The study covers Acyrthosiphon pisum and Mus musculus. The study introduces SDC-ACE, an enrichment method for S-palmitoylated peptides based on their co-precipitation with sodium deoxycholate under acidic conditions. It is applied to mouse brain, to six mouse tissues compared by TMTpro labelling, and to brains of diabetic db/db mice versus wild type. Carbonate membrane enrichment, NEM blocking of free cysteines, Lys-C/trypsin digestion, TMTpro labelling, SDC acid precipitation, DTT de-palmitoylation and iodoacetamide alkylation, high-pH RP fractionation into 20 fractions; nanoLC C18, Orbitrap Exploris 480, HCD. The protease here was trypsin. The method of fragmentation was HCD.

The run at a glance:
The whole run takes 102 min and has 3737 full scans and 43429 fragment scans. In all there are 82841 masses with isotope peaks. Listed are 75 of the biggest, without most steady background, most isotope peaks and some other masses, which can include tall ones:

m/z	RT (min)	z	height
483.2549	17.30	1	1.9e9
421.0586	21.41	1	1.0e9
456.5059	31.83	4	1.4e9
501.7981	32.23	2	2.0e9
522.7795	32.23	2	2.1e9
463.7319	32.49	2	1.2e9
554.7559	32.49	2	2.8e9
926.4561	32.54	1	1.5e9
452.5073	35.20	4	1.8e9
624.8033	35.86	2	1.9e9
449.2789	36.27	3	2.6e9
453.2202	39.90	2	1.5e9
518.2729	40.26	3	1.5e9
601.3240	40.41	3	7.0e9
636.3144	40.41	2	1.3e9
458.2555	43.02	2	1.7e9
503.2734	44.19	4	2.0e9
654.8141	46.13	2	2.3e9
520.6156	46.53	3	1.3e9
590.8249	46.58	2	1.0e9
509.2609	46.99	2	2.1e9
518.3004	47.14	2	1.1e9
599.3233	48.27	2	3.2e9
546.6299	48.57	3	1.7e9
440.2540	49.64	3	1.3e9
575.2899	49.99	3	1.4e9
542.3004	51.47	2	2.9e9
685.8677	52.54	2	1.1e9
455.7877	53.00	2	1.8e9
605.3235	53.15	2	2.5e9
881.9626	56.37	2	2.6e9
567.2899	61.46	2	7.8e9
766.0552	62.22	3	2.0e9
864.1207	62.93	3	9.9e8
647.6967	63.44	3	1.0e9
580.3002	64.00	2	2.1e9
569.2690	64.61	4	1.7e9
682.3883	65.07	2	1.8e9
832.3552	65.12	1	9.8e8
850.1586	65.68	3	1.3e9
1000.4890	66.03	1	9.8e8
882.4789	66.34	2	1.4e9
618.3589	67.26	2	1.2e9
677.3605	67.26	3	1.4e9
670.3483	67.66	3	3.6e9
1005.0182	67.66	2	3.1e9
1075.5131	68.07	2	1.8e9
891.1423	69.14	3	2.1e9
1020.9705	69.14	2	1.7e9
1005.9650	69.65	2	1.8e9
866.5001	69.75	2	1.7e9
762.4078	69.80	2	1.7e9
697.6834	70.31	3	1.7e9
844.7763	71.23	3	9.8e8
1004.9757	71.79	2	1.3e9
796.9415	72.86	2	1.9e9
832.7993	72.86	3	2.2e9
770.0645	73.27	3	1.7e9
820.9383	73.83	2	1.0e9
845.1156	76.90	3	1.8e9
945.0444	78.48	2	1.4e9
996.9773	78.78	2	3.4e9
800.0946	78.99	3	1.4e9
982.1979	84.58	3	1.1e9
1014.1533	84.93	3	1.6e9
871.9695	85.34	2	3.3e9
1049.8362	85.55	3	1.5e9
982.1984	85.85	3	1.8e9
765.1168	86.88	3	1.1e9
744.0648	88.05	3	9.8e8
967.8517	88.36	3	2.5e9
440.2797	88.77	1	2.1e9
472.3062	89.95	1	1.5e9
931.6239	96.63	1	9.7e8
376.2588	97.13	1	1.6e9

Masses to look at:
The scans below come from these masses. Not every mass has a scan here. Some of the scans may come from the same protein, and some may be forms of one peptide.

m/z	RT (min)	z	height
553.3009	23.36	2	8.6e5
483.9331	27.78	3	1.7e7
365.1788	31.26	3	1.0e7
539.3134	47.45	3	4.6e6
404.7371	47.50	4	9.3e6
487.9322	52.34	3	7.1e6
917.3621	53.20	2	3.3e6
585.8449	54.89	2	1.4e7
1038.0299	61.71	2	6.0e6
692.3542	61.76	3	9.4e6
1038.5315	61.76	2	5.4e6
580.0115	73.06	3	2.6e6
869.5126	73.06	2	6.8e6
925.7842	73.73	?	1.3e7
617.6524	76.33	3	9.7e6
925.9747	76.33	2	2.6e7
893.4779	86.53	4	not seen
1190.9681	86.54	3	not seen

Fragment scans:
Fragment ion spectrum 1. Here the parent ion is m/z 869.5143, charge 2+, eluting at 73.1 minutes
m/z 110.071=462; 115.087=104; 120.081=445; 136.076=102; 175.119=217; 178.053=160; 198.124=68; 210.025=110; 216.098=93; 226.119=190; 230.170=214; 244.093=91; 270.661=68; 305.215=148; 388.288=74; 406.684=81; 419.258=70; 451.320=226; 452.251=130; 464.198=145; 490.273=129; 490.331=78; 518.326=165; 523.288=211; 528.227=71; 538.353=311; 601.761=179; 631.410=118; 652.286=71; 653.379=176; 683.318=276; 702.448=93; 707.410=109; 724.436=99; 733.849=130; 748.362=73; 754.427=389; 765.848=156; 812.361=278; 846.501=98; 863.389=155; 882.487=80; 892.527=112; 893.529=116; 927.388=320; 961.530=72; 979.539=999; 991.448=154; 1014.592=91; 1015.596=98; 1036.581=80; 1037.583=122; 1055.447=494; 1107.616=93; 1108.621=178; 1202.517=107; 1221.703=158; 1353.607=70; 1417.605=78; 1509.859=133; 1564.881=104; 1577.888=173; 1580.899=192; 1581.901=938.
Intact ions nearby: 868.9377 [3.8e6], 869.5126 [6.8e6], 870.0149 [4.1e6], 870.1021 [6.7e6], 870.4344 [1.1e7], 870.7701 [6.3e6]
Peptide: (tmtpro)-GGVIAGSPAPPELIR, 0.99
From: Medium-chain acyl-CoA ligase ACSF2, mitochondrial (Acsf2, Q8VCW8)
Identified fragments:
ion	m/z
y1	175.119
int. AGS	216.098
whole tag	305.215
b2	419.258
a3	490.331
b3	518.326
b4	631.410
b5	702.448
y6-NH3	707.410
y6	724.436
b7	846.501
y8	892.527
y8 isotope	893.529
b9	1014.592
b9 isotope	1015.596
y10	1036.581
y11	1107.616
Probable co-eluting peptide: (tmtpro)-M(ox)AC(cam)EDQFTNLVPQTDSK(tmtpro) (3+, m/z 870.10): y1 451.320, b2 523.288, y2 538.353, y3 653.379, b3 683.318, y4 754.427, b4 812.361, y5 882.487, b5 927.388, y6 979.539, b6 1055.447, b7 1202.517, b9 1417.605

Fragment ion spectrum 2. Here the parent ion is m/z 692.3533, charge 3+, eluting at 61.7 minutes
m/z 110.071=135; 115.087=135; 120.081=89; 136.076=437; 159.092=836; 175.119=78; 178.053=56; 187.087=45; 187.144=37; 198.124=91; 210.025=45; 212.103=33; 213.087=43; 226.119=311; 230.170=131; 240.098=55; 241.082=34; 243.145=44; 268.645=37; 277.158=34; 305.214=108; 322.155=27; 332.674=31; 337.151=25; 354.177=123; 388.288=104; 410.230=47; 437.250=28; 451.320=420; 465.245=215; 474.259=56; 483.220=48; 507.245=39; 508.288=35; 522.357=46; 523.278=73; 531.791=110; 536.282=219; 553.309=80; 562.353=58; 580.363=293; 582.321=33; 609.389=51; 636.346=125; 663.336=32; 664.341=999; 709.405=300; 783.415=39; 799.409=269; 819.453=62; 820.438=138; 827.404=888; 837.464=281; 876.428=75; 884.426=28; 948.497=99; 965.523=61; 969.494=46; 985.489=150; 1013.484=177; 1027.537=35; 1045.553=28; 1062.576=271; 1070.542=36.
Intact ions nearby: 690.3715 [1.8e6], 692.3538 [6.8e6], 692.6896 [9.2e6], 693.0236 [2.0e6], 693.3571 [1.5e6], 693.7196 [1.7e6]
Peptide: (tmtpro)-C(cam)AQYWPQQEEK(tmtpro), 0.99
From: Tyrosine-protein phosphatase non-receptor type 1 (Ptpn1, P35821)
Identified fragments:
ion	m/z
imm(Y)	136.076
imm(W)	159.092
int. PQ-CO	198.124
int. PQ	226.119
whole tag	305.214
int. PQQ	354.177
y4-H2O++	410.230
a1	437.250
y1	451.320
b1	465.245
y5-H2O++	474.259
int. PQQE	483.220
a2	508.288
y6-NH3++	523.278
y6++	531.791
b2	536.282
y2-H2O	562.353
y2	580.363
a3	636.346
b3	664.341
y3	709.405
a4	799.409
y4-H2O	819.453
y4-NH3	820.438
b4	827.404
y4	837.464
y5-NH3	948.497
y5	965.523
a5	985.489
b5	1013.484
y6-NH3	1045.553
y6	1062.576

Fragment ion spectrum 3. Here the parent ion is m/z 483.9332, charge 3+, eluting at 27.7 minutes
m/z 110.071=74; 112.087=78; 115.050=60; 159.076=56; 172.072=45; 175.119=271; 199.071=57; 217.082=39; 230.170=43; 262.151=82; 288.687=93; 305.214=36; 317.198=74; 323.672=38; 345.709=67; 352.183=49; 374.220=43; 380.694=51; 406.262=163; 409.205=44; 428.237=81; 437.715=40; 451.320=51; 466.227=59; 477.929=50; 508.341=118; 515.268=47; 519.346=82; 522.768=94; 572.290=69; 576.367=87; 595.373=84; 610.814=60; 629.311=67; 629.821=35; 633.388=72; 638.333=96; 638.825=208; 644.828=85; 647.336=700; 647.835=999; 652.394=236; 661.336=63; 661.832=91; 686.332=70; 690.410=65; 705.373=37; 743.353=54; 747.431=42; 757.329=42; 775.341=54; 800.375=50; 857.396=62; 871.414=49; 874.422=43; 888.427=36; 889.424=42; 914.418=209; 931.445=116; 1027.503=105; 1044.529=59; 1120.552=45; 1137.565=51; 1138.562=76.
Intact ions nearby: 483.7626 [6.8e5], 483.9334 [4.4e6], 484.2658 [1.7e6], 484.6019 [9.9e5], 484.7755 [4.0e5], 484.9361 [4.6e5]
Peptide: (tmtpro)-TLGGGGGGGSGGRR, 0.99
From: SRC kinase signaling inhibitor 1 (Srcin1, Q9QWI6)
Identified fragments:
ion	m/z
imm(R-NH3)	112.087
int. GGG	172.072
y1	175.119
whole tag	305.214
y7++	323.672
y8++	352.183
y9++	380.694
b1	406.262
y10++	409.205
y4-NH3	428.237
y11++	437.715
y12++	466.227
precursor-H2O+++	477.929
y5-NH3	515.268
b2	519.346
y13++	522.768
y6-NH3	572.290
b3	576.367
y7-NH3	629.311
b13-NH3++	629.821
b4	633.388
y8-NH3	686.332
b5	690.410
y9-NH3	743.353
b6	747.431
y10-NH3	800.375
y11-NH3	857.396
y11	874.422
y12-NH3	914.418
y12	931.445
y13-NH3	1027.503
y13	1044.529

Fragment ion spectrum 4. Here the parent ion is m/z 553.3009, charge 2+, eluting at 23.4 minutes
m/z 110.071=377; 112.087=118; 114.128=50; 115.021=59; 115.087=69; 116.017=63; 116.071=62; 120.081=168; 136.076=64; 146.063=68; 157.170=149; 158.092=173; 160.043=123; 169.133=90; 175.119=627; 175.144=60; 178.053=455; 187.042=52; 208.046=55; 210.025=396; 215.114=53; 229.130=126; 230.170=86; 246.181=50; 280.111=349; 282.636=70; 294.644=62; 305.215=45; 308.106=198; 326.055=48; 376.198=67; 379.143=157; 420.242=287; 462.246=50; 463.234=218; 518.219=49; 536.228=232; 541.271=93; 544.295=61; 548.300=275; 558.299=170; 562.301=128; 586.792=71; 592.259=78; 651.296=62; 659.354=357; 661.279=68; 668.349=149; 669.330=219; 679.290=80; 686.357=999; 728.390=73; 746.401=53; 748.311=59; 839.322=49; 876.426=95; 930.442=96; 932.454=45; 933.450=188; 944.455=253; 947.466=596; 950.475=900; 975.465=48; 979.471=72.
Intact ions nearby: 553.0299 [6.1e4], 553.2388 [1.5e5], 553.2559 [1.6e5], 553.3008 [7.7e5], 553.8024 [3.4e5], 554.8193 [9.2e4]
Peptide: (tmtpro)-DQPTQGR, 0.90
From: Succinate dehydrogenase [ubiquinone] cytochrome b small subunit, mitochondrial (Sdhd, Q9CXV1)
Identified fragments:
ion	m/z
imm(R-NH3)	112.087
y1-NH3	158.092
y1	175.119
y2-NH3	215.114
whole tag	305.215
b1	420.242
y5-NH3	541.271
precursor-H2O++	544.295
b2	548.300
y5	558.299
y6-H2O	668.349
y6-NH3	669.330
y6	686.357
b4-H2O	728.390
b4	746.401

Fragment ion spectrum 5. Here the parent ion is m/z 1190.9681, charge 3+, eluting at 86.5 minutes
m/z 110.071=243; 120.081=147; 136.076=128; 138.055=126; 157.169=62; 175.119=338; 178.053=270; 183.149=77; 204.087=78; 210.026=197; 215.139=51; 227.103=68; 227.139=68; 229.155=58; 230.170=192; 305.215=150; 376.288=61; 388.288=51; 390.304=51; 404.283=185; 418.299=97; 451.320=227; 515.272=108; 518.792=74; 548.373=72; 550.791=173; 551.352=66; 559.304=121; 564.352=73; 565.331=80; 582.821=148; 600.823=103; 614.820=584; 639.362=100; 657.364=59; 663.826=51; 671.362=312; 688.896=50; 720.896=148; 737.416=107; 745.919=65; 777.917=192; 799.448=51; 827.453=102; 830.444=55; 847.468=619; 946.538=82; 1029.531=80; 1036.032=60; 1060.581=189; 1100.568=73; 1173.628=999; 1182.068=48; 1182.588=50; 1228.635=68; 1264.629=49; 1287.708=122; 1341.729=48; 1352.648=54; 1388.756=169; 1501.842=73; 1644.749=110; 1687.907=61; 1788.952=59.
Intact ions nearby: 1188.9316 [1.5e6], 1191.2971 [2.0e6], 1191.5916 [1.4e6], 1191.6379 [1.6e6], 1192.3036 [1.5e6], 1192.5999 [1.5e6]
Peptide: (tmtpro)-IM(ox)PHTEAQIVNVETGELTNLNVPGELYIR, 0.99
From: Medium-chain acyl-CoA ligase ACSF2, mitochondrial (Acsf2, Q8VCW8)
Identified fragments:
ion	m/z
imm(H)	110.071
imm(Y)	136.076
y1	175.119
int. LT	215.139
whole tag	305.215
a1	390.304
b1	418.299
b6++	515.272
b7++	550.791
y4	564.352
b2	565.331
b8++	614.820
b9++	671.362
b10++	720.896
b11++	777.917
b4	799.448
b12++	827.453
y7-NH3	830.444
y7	847.468
y8	946.538
b6	1029.531
y9	1060.581
b7	1100.568
b8	1228.635
y11	1287.708
b9	1341.729
y12	1388.756
y13	1501.842
y15	1687.907
y16	1788.952

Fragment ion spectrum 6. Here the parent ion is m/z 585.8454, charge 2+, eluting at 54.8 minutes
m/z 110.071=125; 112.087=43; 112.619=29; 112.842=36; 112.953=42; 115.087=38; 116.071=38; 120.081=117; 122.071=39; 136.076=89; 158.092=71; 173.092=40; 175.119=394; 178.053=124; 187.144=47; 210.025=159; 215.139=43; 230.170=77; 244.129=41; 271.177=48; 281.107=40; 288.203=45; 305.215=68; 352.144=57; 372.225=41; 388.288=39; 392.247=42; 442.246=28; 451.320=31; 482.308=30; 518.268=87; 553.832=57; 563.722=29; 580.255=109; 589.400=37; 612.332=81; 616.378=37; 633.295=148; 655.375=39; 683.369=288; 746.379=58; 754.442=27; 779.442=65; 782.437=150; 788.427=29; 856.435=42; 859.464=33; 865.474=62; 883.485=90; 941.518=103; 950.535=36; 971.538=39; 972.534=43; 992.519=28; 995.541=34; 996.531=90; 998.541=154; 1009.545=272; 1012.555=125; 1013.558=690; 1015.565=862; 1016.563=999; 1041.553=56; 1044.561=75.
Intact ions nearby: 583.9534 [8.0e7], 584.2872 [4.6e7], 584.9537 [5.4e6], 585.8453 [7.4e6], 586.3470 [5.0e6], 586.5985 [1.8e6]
Peptide: (tmtpro)-SYGAVTLR, 0.99
From: H-2 class I histocompatibility antigen, Q8 alpha chain (H2-Q8, P14430) (or a close relative)
Identified fragments:
ion	m/z
imm(R-NH3)	112.087
imm(Y)	136.076
y1-NH3	158.092
y1	175.119
y2-NH3	271.177
y2	288.203
whole tag	305.215
y3-NH3	372.225
b1	392.247
b3	612.332
y6	616.378
a4	655.375
b4	683.369
a5	754.442
y7	779.442
b5	782.437
b6-H2O	865.474
b6	883.485

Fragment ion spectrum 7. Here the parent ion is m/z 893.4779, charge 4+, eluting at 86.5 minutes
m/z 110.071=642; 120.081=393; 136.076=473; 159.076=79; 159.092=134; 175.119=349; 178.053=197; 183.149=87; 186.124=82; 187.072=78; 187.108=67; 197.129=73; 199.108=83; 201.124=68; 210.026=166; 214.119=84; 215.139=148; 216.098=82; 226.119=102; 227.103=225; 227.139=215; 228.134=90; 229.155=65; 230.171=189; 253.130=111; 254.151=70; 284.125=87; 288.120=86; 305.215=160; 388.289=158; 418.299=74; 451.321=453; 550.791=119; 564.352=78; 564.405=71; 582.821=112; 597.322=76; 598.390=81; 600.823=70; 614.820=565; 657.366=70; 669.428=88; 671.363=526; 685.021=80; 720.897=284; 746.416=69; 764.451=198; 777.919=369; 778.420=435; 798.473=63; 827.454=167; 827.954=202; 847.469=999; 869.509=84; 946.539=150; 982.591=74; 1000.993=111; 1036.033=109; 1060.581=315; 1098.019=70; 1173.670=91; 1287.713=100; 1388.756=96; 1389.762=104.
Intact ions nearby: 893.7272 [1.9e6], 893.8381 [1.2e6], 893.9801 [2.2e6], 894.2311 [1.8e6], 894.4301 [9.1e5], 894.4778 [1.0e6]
The same neutral mass as scan 5, at another charge and at about the same time. Recurring here: that scan's b12++, y1, y4, y7, y8, y9, y11 and y12.
Peptide: (tmtpro)-IM(ox)PHTEAQIVNVETGELTNLNVPGELYIR, 0.99
From: Medium-chain acyl-CoA ligase ACSF2, mitochondrial (Acsf2, Q8VCW8)
Identified fragments:
ion	m/z
imm(H)	110.071
imm(Y)	136.076
int. TG	159.076
y1	175.119
int. VN-CO	186.124
int. GE	187.072
int. VP	197.129
int. VN	214.119
int. LT	215.139
int. TN	216.098
int. NL	228.134
int. VPG	254.151
int. PGE	284.125
int. ETG	288.120
whole tag	305.215
b1	418.299
b7++	550.791
y4	564.352
b3-CH4SO	598.390
b8++	614.820
b9++	671.363
b10++	720.897
b11++	777.919
b11++ isotope	778.420
b12++	827.454
b12++ isotope	827.954
y7	847.469
y8	946.539
y9	1060.581
y10	1173.670
y11	1287.713
y12	1388.756
y12 isotope	1389.762

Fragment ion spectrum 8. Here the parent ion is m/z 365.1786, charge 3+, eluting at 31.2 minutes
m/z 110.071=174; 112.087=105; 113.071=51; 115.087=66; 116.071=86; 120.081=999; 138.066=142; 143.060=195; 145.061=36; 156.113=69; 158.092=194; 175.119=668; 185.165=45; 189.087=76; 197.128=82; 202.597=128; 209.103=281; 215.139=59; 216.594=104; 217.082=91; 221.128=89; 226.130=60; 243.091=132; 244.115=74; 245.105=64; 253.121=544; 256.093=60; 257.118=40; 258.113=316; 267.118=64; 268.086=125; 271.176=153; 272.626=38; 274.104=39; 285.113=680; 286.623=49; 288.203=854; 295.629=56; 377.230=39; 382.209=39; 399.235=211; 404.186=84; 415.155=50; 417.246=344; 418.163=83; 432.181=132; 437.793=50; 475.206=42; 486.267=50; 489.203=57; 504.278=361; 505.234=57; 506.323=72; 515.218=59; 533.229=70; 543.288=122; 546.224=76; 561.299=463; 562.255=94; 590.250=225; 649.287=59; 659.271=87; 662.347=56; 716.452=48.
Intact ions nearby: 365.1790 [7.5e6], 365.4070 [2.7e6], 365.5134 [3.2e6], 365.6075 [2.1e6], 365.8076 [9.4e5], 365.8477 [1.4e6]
Peptide: (ac)-M(ox)EIGTEISR, 0.65; alternatively (ac)-M(ox)EIGTESIR, 0.30
The order of two neighbouring residues is in doubt.
From: Zinc finger CCCH domain-containing protein 14 (Zc3h14, Q8BJ05), if the peptide is right
Identified fragments, assuming the first:
ion	m/z
imm(R-NH3)	112.087
y1-NH3	158.092
y1	175.119
a3	404.186
b3	432.181
y4-H2O	486.267
b4	489.203
y4	504.278
a5	562.255
b5	590.250
y6	662.347

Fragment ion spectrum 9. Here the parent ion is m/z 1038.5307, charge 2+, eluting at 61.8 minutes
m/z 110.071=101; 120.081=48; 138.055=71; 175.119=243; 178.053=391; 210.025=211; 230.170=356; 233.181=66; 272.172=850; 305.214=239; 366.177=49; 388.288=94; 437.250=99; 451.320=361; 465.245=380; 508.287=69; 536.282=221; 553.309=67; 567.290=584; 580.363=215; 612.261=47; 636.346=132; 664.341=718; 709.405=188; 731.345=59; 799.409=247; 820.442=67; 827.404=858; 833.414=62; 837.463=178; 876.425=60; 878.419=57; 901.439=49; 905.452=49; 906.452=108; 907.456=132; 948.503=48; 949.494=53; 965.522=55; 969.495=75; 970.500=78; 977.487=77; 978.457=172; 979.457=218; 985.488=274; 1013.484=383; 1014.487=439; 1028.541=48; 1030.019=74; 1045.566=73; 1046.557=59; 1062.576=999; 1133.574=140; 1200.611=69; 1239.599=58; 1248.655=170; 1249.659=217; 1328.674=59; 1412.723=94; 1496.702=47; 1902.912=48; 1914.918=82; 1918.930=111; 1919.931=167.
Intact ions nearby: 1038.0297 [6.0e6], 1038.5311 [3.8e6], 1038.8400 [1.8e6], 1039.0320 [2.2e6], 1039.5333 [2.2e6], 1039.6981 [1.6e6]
Peptide: (tmtpro)-C(cam)AQYWPQQEEK(tmtpro) at M+1, 0.99
From: Tyrosine-protein phosphatase non-receptor type 1 (Ptpn1, P35821)
Identified fragments:
ion	m/z
whole tag	305.214
a1	437.250
y1	451.320
b1	465.245
a2	508.287
b2	536.282
y2	580.363
int. PQQEE	612.261
a3	636.346
b3	664.341
y3	709.405
a4	799.409
y4-NH3	820.442
b4	827.404
y4	837.463
y5-NH3	948.503
y5	965.522
a5	985.488
b5	1013.484
b5 isotope	1014.487
y6	1062.576
y7	1248.655
y7 isotope	1249.659

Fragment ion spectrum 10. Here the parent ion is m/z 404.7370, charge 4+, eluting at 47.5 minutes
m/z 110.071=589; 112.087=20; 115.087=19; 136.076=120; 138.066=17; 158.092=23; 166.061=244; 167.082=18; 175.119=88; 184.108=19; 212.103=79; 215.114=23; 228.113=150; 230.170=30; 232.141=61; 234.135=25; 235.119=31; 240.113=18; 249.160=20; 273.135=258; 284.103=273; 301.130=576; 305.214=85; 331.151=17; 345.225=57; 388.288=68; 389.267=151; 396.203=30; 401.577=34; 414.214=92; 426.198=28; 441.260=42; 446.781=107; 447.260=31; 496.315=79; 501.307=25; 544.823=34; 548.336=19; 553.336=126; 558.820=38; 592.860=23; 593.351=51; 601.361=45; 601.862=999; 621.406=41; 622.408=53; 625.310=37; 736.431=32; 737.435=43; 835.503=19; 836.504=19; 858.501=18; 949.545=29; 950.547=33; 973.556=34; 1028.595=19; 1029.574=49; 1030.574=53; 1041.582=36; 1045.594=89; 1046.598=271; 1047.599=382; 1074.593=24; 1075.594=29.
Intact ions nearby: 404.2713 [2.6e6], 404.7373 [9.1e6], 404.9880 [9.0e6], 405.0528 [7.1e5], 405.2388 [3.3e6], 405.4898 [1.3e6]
Peptide: IYHPNVDK(tmtpro)LGR, 0.99
From: Ubiquitin-conjugating enzyme E2 N (Ube2n, P61089)
Identified fragments:
ion	m/z
imm(H)	110.071
imm(R-NH3)	112.087
imm(Y)	136.076
y1-NH3	158.092
y1	175.119
int. PN-CO	184.108
int. PN	212.103
y2-NH3	215.114
y2	232.141
int. HP	235.119
a2	249.160
int. YH-CO	273.135
int. YH	301.130
whole tag	305.214
y3	345.225
y4++	389.267
b3-H2O	396.203
y8+++	401.577
b3	414.214
int. PNVD	426.198
y5++	446.781
y9+++	447.260
y6++	496.315
y7-NH3++	544.823
int. DK(tmtpro)	548.336
y7++	553.336
y8-H2O++	592.860
y8-NH3++	593.351
y8++	601.862
b5	625.310
int. PNVDK(tmtpro)	858.501

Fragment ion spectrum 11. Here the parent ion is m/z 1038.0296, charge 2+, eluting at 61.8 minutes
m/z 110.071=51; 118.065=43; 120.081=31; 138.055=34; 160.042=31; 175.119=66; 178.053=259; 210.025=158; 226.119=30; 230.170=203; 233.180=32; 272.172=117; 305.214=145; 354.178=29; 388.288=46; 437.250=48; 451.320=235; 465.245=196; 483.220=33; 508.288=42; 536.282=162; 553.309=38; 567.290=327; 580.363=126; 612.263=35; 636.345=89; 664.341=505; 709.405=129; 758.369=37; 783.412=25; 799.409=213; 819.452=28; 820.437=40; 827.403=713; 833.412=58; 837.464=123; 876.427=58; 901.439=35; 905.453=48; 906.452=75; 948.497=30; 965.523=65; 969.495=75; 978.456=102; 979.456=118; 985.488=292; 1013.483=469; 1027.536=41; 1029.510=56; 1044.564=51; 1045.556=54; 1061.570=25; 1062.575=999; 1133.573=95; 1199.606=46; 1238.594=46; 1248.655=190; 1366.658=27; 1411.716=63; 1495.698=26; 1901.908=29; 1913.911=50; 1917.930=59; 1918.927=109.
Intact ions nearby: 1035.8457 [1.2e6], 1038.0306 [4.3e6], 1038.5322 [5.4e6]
Same neutral mass as scan 2, in a different charge state and at about the same time. The peaks in common include scan 2's b4, b5, y1, y2, y3, y4, y5 and y6.
Peptide: (tmtpro)-C(cam)AQYWPQQEEK(tmtpro), 0.99
From: Tyrosine-protein phosphatase non-receptor type 1 (Ptpn1, P35821)
Identified fragments:
ion	m/z
int. PQ	226.119
whole tag	305.214
int. PQQ	354.178
a1	437.250
y1	451.320
b1	465.245
int. PQQE	483.220
a2	508.288
b2	536.282
y2	580.363
int. PQQEE	612.263
a3	636.345
b3	664.341
y3	709.405
a4	799.409
y4-H2O	819.452
y4-NH3	820.437
b4	827.403
y4	837.464
y5-NH3	948.497
y5	965.523
a5	985.488
b5	1013.483
precursor-NH3++	1029.510
y6-H2O	1044.564
y6-NH3	1045.556
y6	1062.575
b7	1238.594
y7	1248.655
b8	1366.658
y8	1411.716
b9	1495.698

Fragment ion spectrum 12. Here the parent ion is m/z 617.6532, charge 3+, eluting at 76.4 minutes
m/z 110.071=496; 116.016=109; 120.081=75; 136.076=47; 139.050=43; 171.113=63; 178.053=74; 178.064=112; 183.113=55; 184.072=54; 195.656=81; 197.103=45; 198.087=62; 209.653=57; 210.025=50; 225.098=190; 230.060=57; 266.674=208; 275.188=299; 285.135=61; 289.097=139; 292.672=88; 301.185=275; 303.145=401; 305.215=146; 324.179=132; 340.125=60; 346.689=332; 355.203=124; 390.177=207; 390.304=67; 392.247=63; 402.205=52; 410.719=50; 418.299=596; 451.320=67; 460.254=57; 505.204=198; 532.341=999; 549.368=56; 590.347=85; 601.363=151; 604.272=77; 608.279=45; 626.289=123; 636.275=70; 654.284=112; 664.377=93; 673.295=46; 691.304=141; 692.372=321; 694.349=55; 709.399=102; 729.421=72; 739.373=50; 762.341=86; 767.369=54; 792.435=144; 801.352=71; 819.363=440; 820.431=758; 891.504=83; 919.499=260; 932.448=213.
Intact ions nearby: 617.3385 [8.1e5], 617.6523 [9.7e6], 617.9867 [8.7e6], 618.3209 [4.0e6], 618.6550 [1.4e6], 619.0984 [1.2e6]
Peptide: (tmtpro)-LNC(cam)QVIGASVDSHF, 0.99
From: Peroxiredoxin-1 (Prdx1, P35700)
Identified fragments:
ion	m/z
imm(H)	110.071
imm(F)	120.081
int. IG	171.113
int. SH-CO	197.103
int. SH	225.098
y2-H2O	285.135
int. C(cam)Q	289.097
y2	303.145
whole tag	305.215
int. DSH	340.125
y3	390.177
a1	390.304
b1	418.299
y4	505.204
b2	532.341
y5	604.272
a3	664.377
y6-H2O	673.295
y6	691.304
b3	692.372
y7	762.341
a4	792.435
y8-H2O	801.352
y8	819.363
b4	820.431
a5	891.504
b5	919.499
y9	932.448

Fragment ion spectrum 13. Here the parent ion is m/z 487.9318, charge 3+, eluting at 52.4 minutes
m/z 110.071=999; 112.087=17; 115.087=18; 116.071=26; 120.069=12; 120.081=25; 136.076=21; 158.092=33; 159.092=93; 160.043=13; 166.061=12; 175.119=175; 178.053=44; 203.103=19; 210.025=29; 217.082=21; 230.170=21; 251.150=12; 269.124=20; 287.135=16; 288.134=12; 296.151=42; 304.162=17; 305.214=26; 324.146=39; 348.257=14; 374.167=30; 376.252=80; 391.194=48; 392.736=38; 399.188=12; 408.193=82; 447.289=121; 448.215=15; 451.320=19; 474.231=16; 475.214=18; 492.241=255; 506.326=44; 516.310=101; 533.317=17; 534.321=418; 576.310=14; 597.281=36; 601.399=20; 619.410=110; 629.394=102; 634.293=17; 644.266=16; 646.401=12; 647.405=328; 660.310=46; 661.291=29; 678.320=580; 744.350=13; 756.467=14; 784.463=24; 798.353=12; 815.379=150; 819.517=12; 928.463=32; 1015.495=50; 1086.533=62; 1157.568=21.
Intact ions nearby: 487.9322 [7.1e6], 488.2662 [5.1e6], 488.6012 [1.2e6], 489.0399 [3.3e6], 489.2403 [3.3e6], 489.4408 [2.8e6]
Peptide: (tmtpro)-AASLHWTSER, 0.99
From: Succinate dehydrogenase [ubiquinone] cytochrome b small subunit, mitochondrial (Sdhd, Q9CXV1)
Identified fragments:
ion	m/z
imm(H)	110.071
imm(R-NH3)	112.087
y1-NH3	158.092
imm(W)	159.092
y1	175.119
int. SE	217.082
int. LH	251.150
y2-NH3	287.135
int. WT	288.134
int. HW-CO	296.151
y2	304.162
whole tag	305.214
int. HW	324.146
a1	348.257
y3-NH3	374.167
b1	376.252
y3	391.194
b5++	392.736
y6-H2O++	399.188
y6++	408.193
b2	447.289
y4-H2O	474.231
y4-NH3	475.214
y4	492.241
a3	506.326
b3-H2O	516.310
b3	534.321
a4	619.410
b4-H2O	629.394
b4	647.405
y5-H2O	660.310
y5-NH3	661.291
y5	678.320
a5	756.467
b5	784.463
y6-NH3	798.353
y6	815.379
y7	928.463
y8	1015.495
y9	1086.533

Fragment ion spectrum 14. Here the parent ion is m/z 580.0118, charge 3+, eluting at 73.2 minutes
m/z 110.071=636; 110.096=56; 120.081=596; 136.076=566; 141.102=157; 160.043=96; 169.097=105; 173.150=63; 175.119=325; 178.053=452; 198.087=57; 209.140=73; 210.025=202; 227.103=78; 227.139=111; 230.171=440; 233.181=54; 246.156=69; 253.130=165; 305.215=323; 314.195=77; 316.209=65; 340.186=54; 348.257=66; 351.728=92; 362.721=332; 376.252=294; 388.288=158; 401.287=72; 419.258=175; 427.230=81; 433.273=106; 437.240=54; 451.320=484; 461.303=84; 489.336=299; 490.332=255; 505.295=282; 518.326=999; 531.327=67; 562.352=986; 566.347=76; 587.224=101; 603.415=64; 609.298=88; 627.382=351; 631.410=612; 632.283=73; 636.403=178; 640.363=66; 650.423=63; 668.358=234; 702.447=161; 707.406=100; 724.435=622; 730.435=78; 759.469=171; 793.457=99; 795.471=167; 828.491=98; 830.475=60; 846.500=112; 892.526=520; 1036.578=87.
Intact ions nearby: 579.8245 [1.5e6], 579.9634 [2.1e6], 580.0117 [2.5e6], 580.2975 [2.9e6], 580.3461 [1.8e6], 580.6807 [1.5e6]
The same neutral mass as scan 1, at another charge and at about the same time. Shared peaks include that scan's b3, b4, b5, b7, y1, y6, y8 and y10.
Peptide: (tmtpro)-GGVIAGSPAPPELIR, 0.99
From: Medium-chain acyl-CoA ligase ACSF2, mitochondrial (Acsf2, Q8VCW8)
Identified fragments:
ion	m/z
y1	175.119
whole tag	305.215
y5++	314.195
int. PEL	340.186
y6++	362.721
y3	401.287
b2	419.258
int. PPEL	437.240
a3	490.332
b3	518.326
a4	603.415
y5	627.382
b4	631.410
b5	702.447
y6-NH3	707.406
y6	724.435
b6	759.469
y7	795.471
b7-H2O	828.491
b7	846.500
y8	892.526
y10	1036.578

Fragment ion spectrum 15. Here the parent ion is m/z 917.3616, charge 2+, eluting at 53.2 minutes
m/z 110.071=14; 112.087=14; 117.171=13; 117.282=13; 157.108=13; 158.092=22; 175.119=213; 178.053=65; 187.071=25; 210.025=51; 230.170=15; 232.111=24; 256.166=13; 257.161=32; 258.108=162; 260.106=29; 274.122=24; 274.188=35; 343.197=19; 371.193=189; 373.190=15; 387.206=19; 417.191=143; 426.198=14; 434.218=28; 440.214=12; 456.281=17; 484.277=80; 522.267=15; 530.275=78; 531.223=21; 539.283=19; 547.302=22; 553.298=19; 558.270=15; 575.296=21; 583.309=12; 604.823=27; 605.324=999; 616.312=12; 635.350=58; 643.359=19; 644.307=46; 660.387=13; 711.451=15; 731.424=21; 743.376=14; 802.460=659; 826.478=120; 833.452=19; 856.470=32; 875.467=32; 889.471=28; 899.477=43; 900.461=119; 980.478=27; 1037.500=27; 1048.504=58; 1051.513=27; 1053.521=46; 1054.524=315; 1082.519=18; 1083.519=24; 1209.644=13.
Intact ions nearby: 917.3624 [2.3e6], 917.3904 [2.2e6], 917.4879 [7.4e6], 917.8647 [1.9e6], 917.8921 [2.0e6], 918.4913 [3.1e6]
Peptide: unknown

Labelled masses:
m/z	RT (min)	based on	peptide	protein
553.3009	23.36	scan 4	(tmtpro)-DQPTQGR	Sdhd
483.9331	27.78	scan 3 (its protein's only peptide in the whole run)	(tmtpro)-TLGGGGGGGSGGRR	Srcin1 (rests on one peptide)
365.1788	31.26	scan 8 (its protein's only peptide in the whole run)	(ac)-M(ox)EIGTEISR (uncertain)	Zc3h14, if the peptide is right (rests on one peptide)
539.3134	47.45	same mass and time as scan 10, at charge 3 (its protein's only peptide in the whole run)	IYHPNVDK(tmtpro)LGR	Ube2n (rests on one peptide)
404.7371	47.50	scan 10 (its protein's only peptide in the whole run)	IYHPNVDK(tmtpro)LGR	Ube2n (rests on one peptide)
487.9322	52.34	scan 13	(tmtpro)-AASLHWTSER	Sdhd
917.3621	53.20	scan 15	unlabelled	-
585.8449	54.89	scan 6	(tmtpro)-SYGAVTLR	H2-Q8 (or a close relative)
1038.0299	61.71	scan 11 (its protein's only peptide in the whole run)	(tmtpro)-C(cam)AQYWPQQEEK(tmtpro)	Ptpn1 (rests on one peptide)
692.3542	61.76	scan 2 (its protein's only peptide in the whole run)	(tmtpro)-C(cam)AQYWPQQEEK(tmtpro)	Ptpn1 (rests on one peptide)
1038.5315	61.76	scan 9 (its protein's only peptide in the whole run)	(tmtpro)-C(cam)AQYWPQQEEK(tmtpro) at M+1	Ptpn1 (rests on one peptide)
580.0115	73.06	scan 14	(tmtpro)-GGVIAGSPAPPELIR	Acsf2
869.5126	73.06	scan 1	(tmtpro)-GGVIAGSPAPPELIR	Acsf2
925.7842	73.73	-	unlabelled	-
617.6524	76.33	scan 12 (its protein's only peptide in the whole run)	(tmtpro)-LNC(cam)QVIGASVDSHF	Prdx1 (rests on one peptide)
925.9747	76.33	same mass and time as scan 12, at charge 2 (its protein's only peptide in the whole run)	(tmtpro)-LNC(cam)QVIGASVDSHF	Prdx1 (rests on one peptide)
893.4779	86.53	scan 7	(tmtpro)-IM(ox)PHTEAQIVNVETGELTNLNVPGELYIR	Acsf2
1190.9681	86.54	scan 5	(tmtpro)-IM(ox)PHTEAQIVNVETGELTNLNVPGELYIR	Acsf2

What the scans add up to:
- Scans 1, 5, 7 and 14: 2 peptides of Medium-chain acyl-CoA ligase ACSF2, mitochondrial (Acsf2, Q8VCW8). These scans cover residues 379-393 and 436-464 of its 615 residues.
- Scans 4 and 13: 2 peptides of Succinate dehydrogenase [ubiquinone] cytochrome b small subunit, mitochondrial (Sdhd, Q9CXV1). These scans cover residues 37-43 and 61-70 of its 159 residues.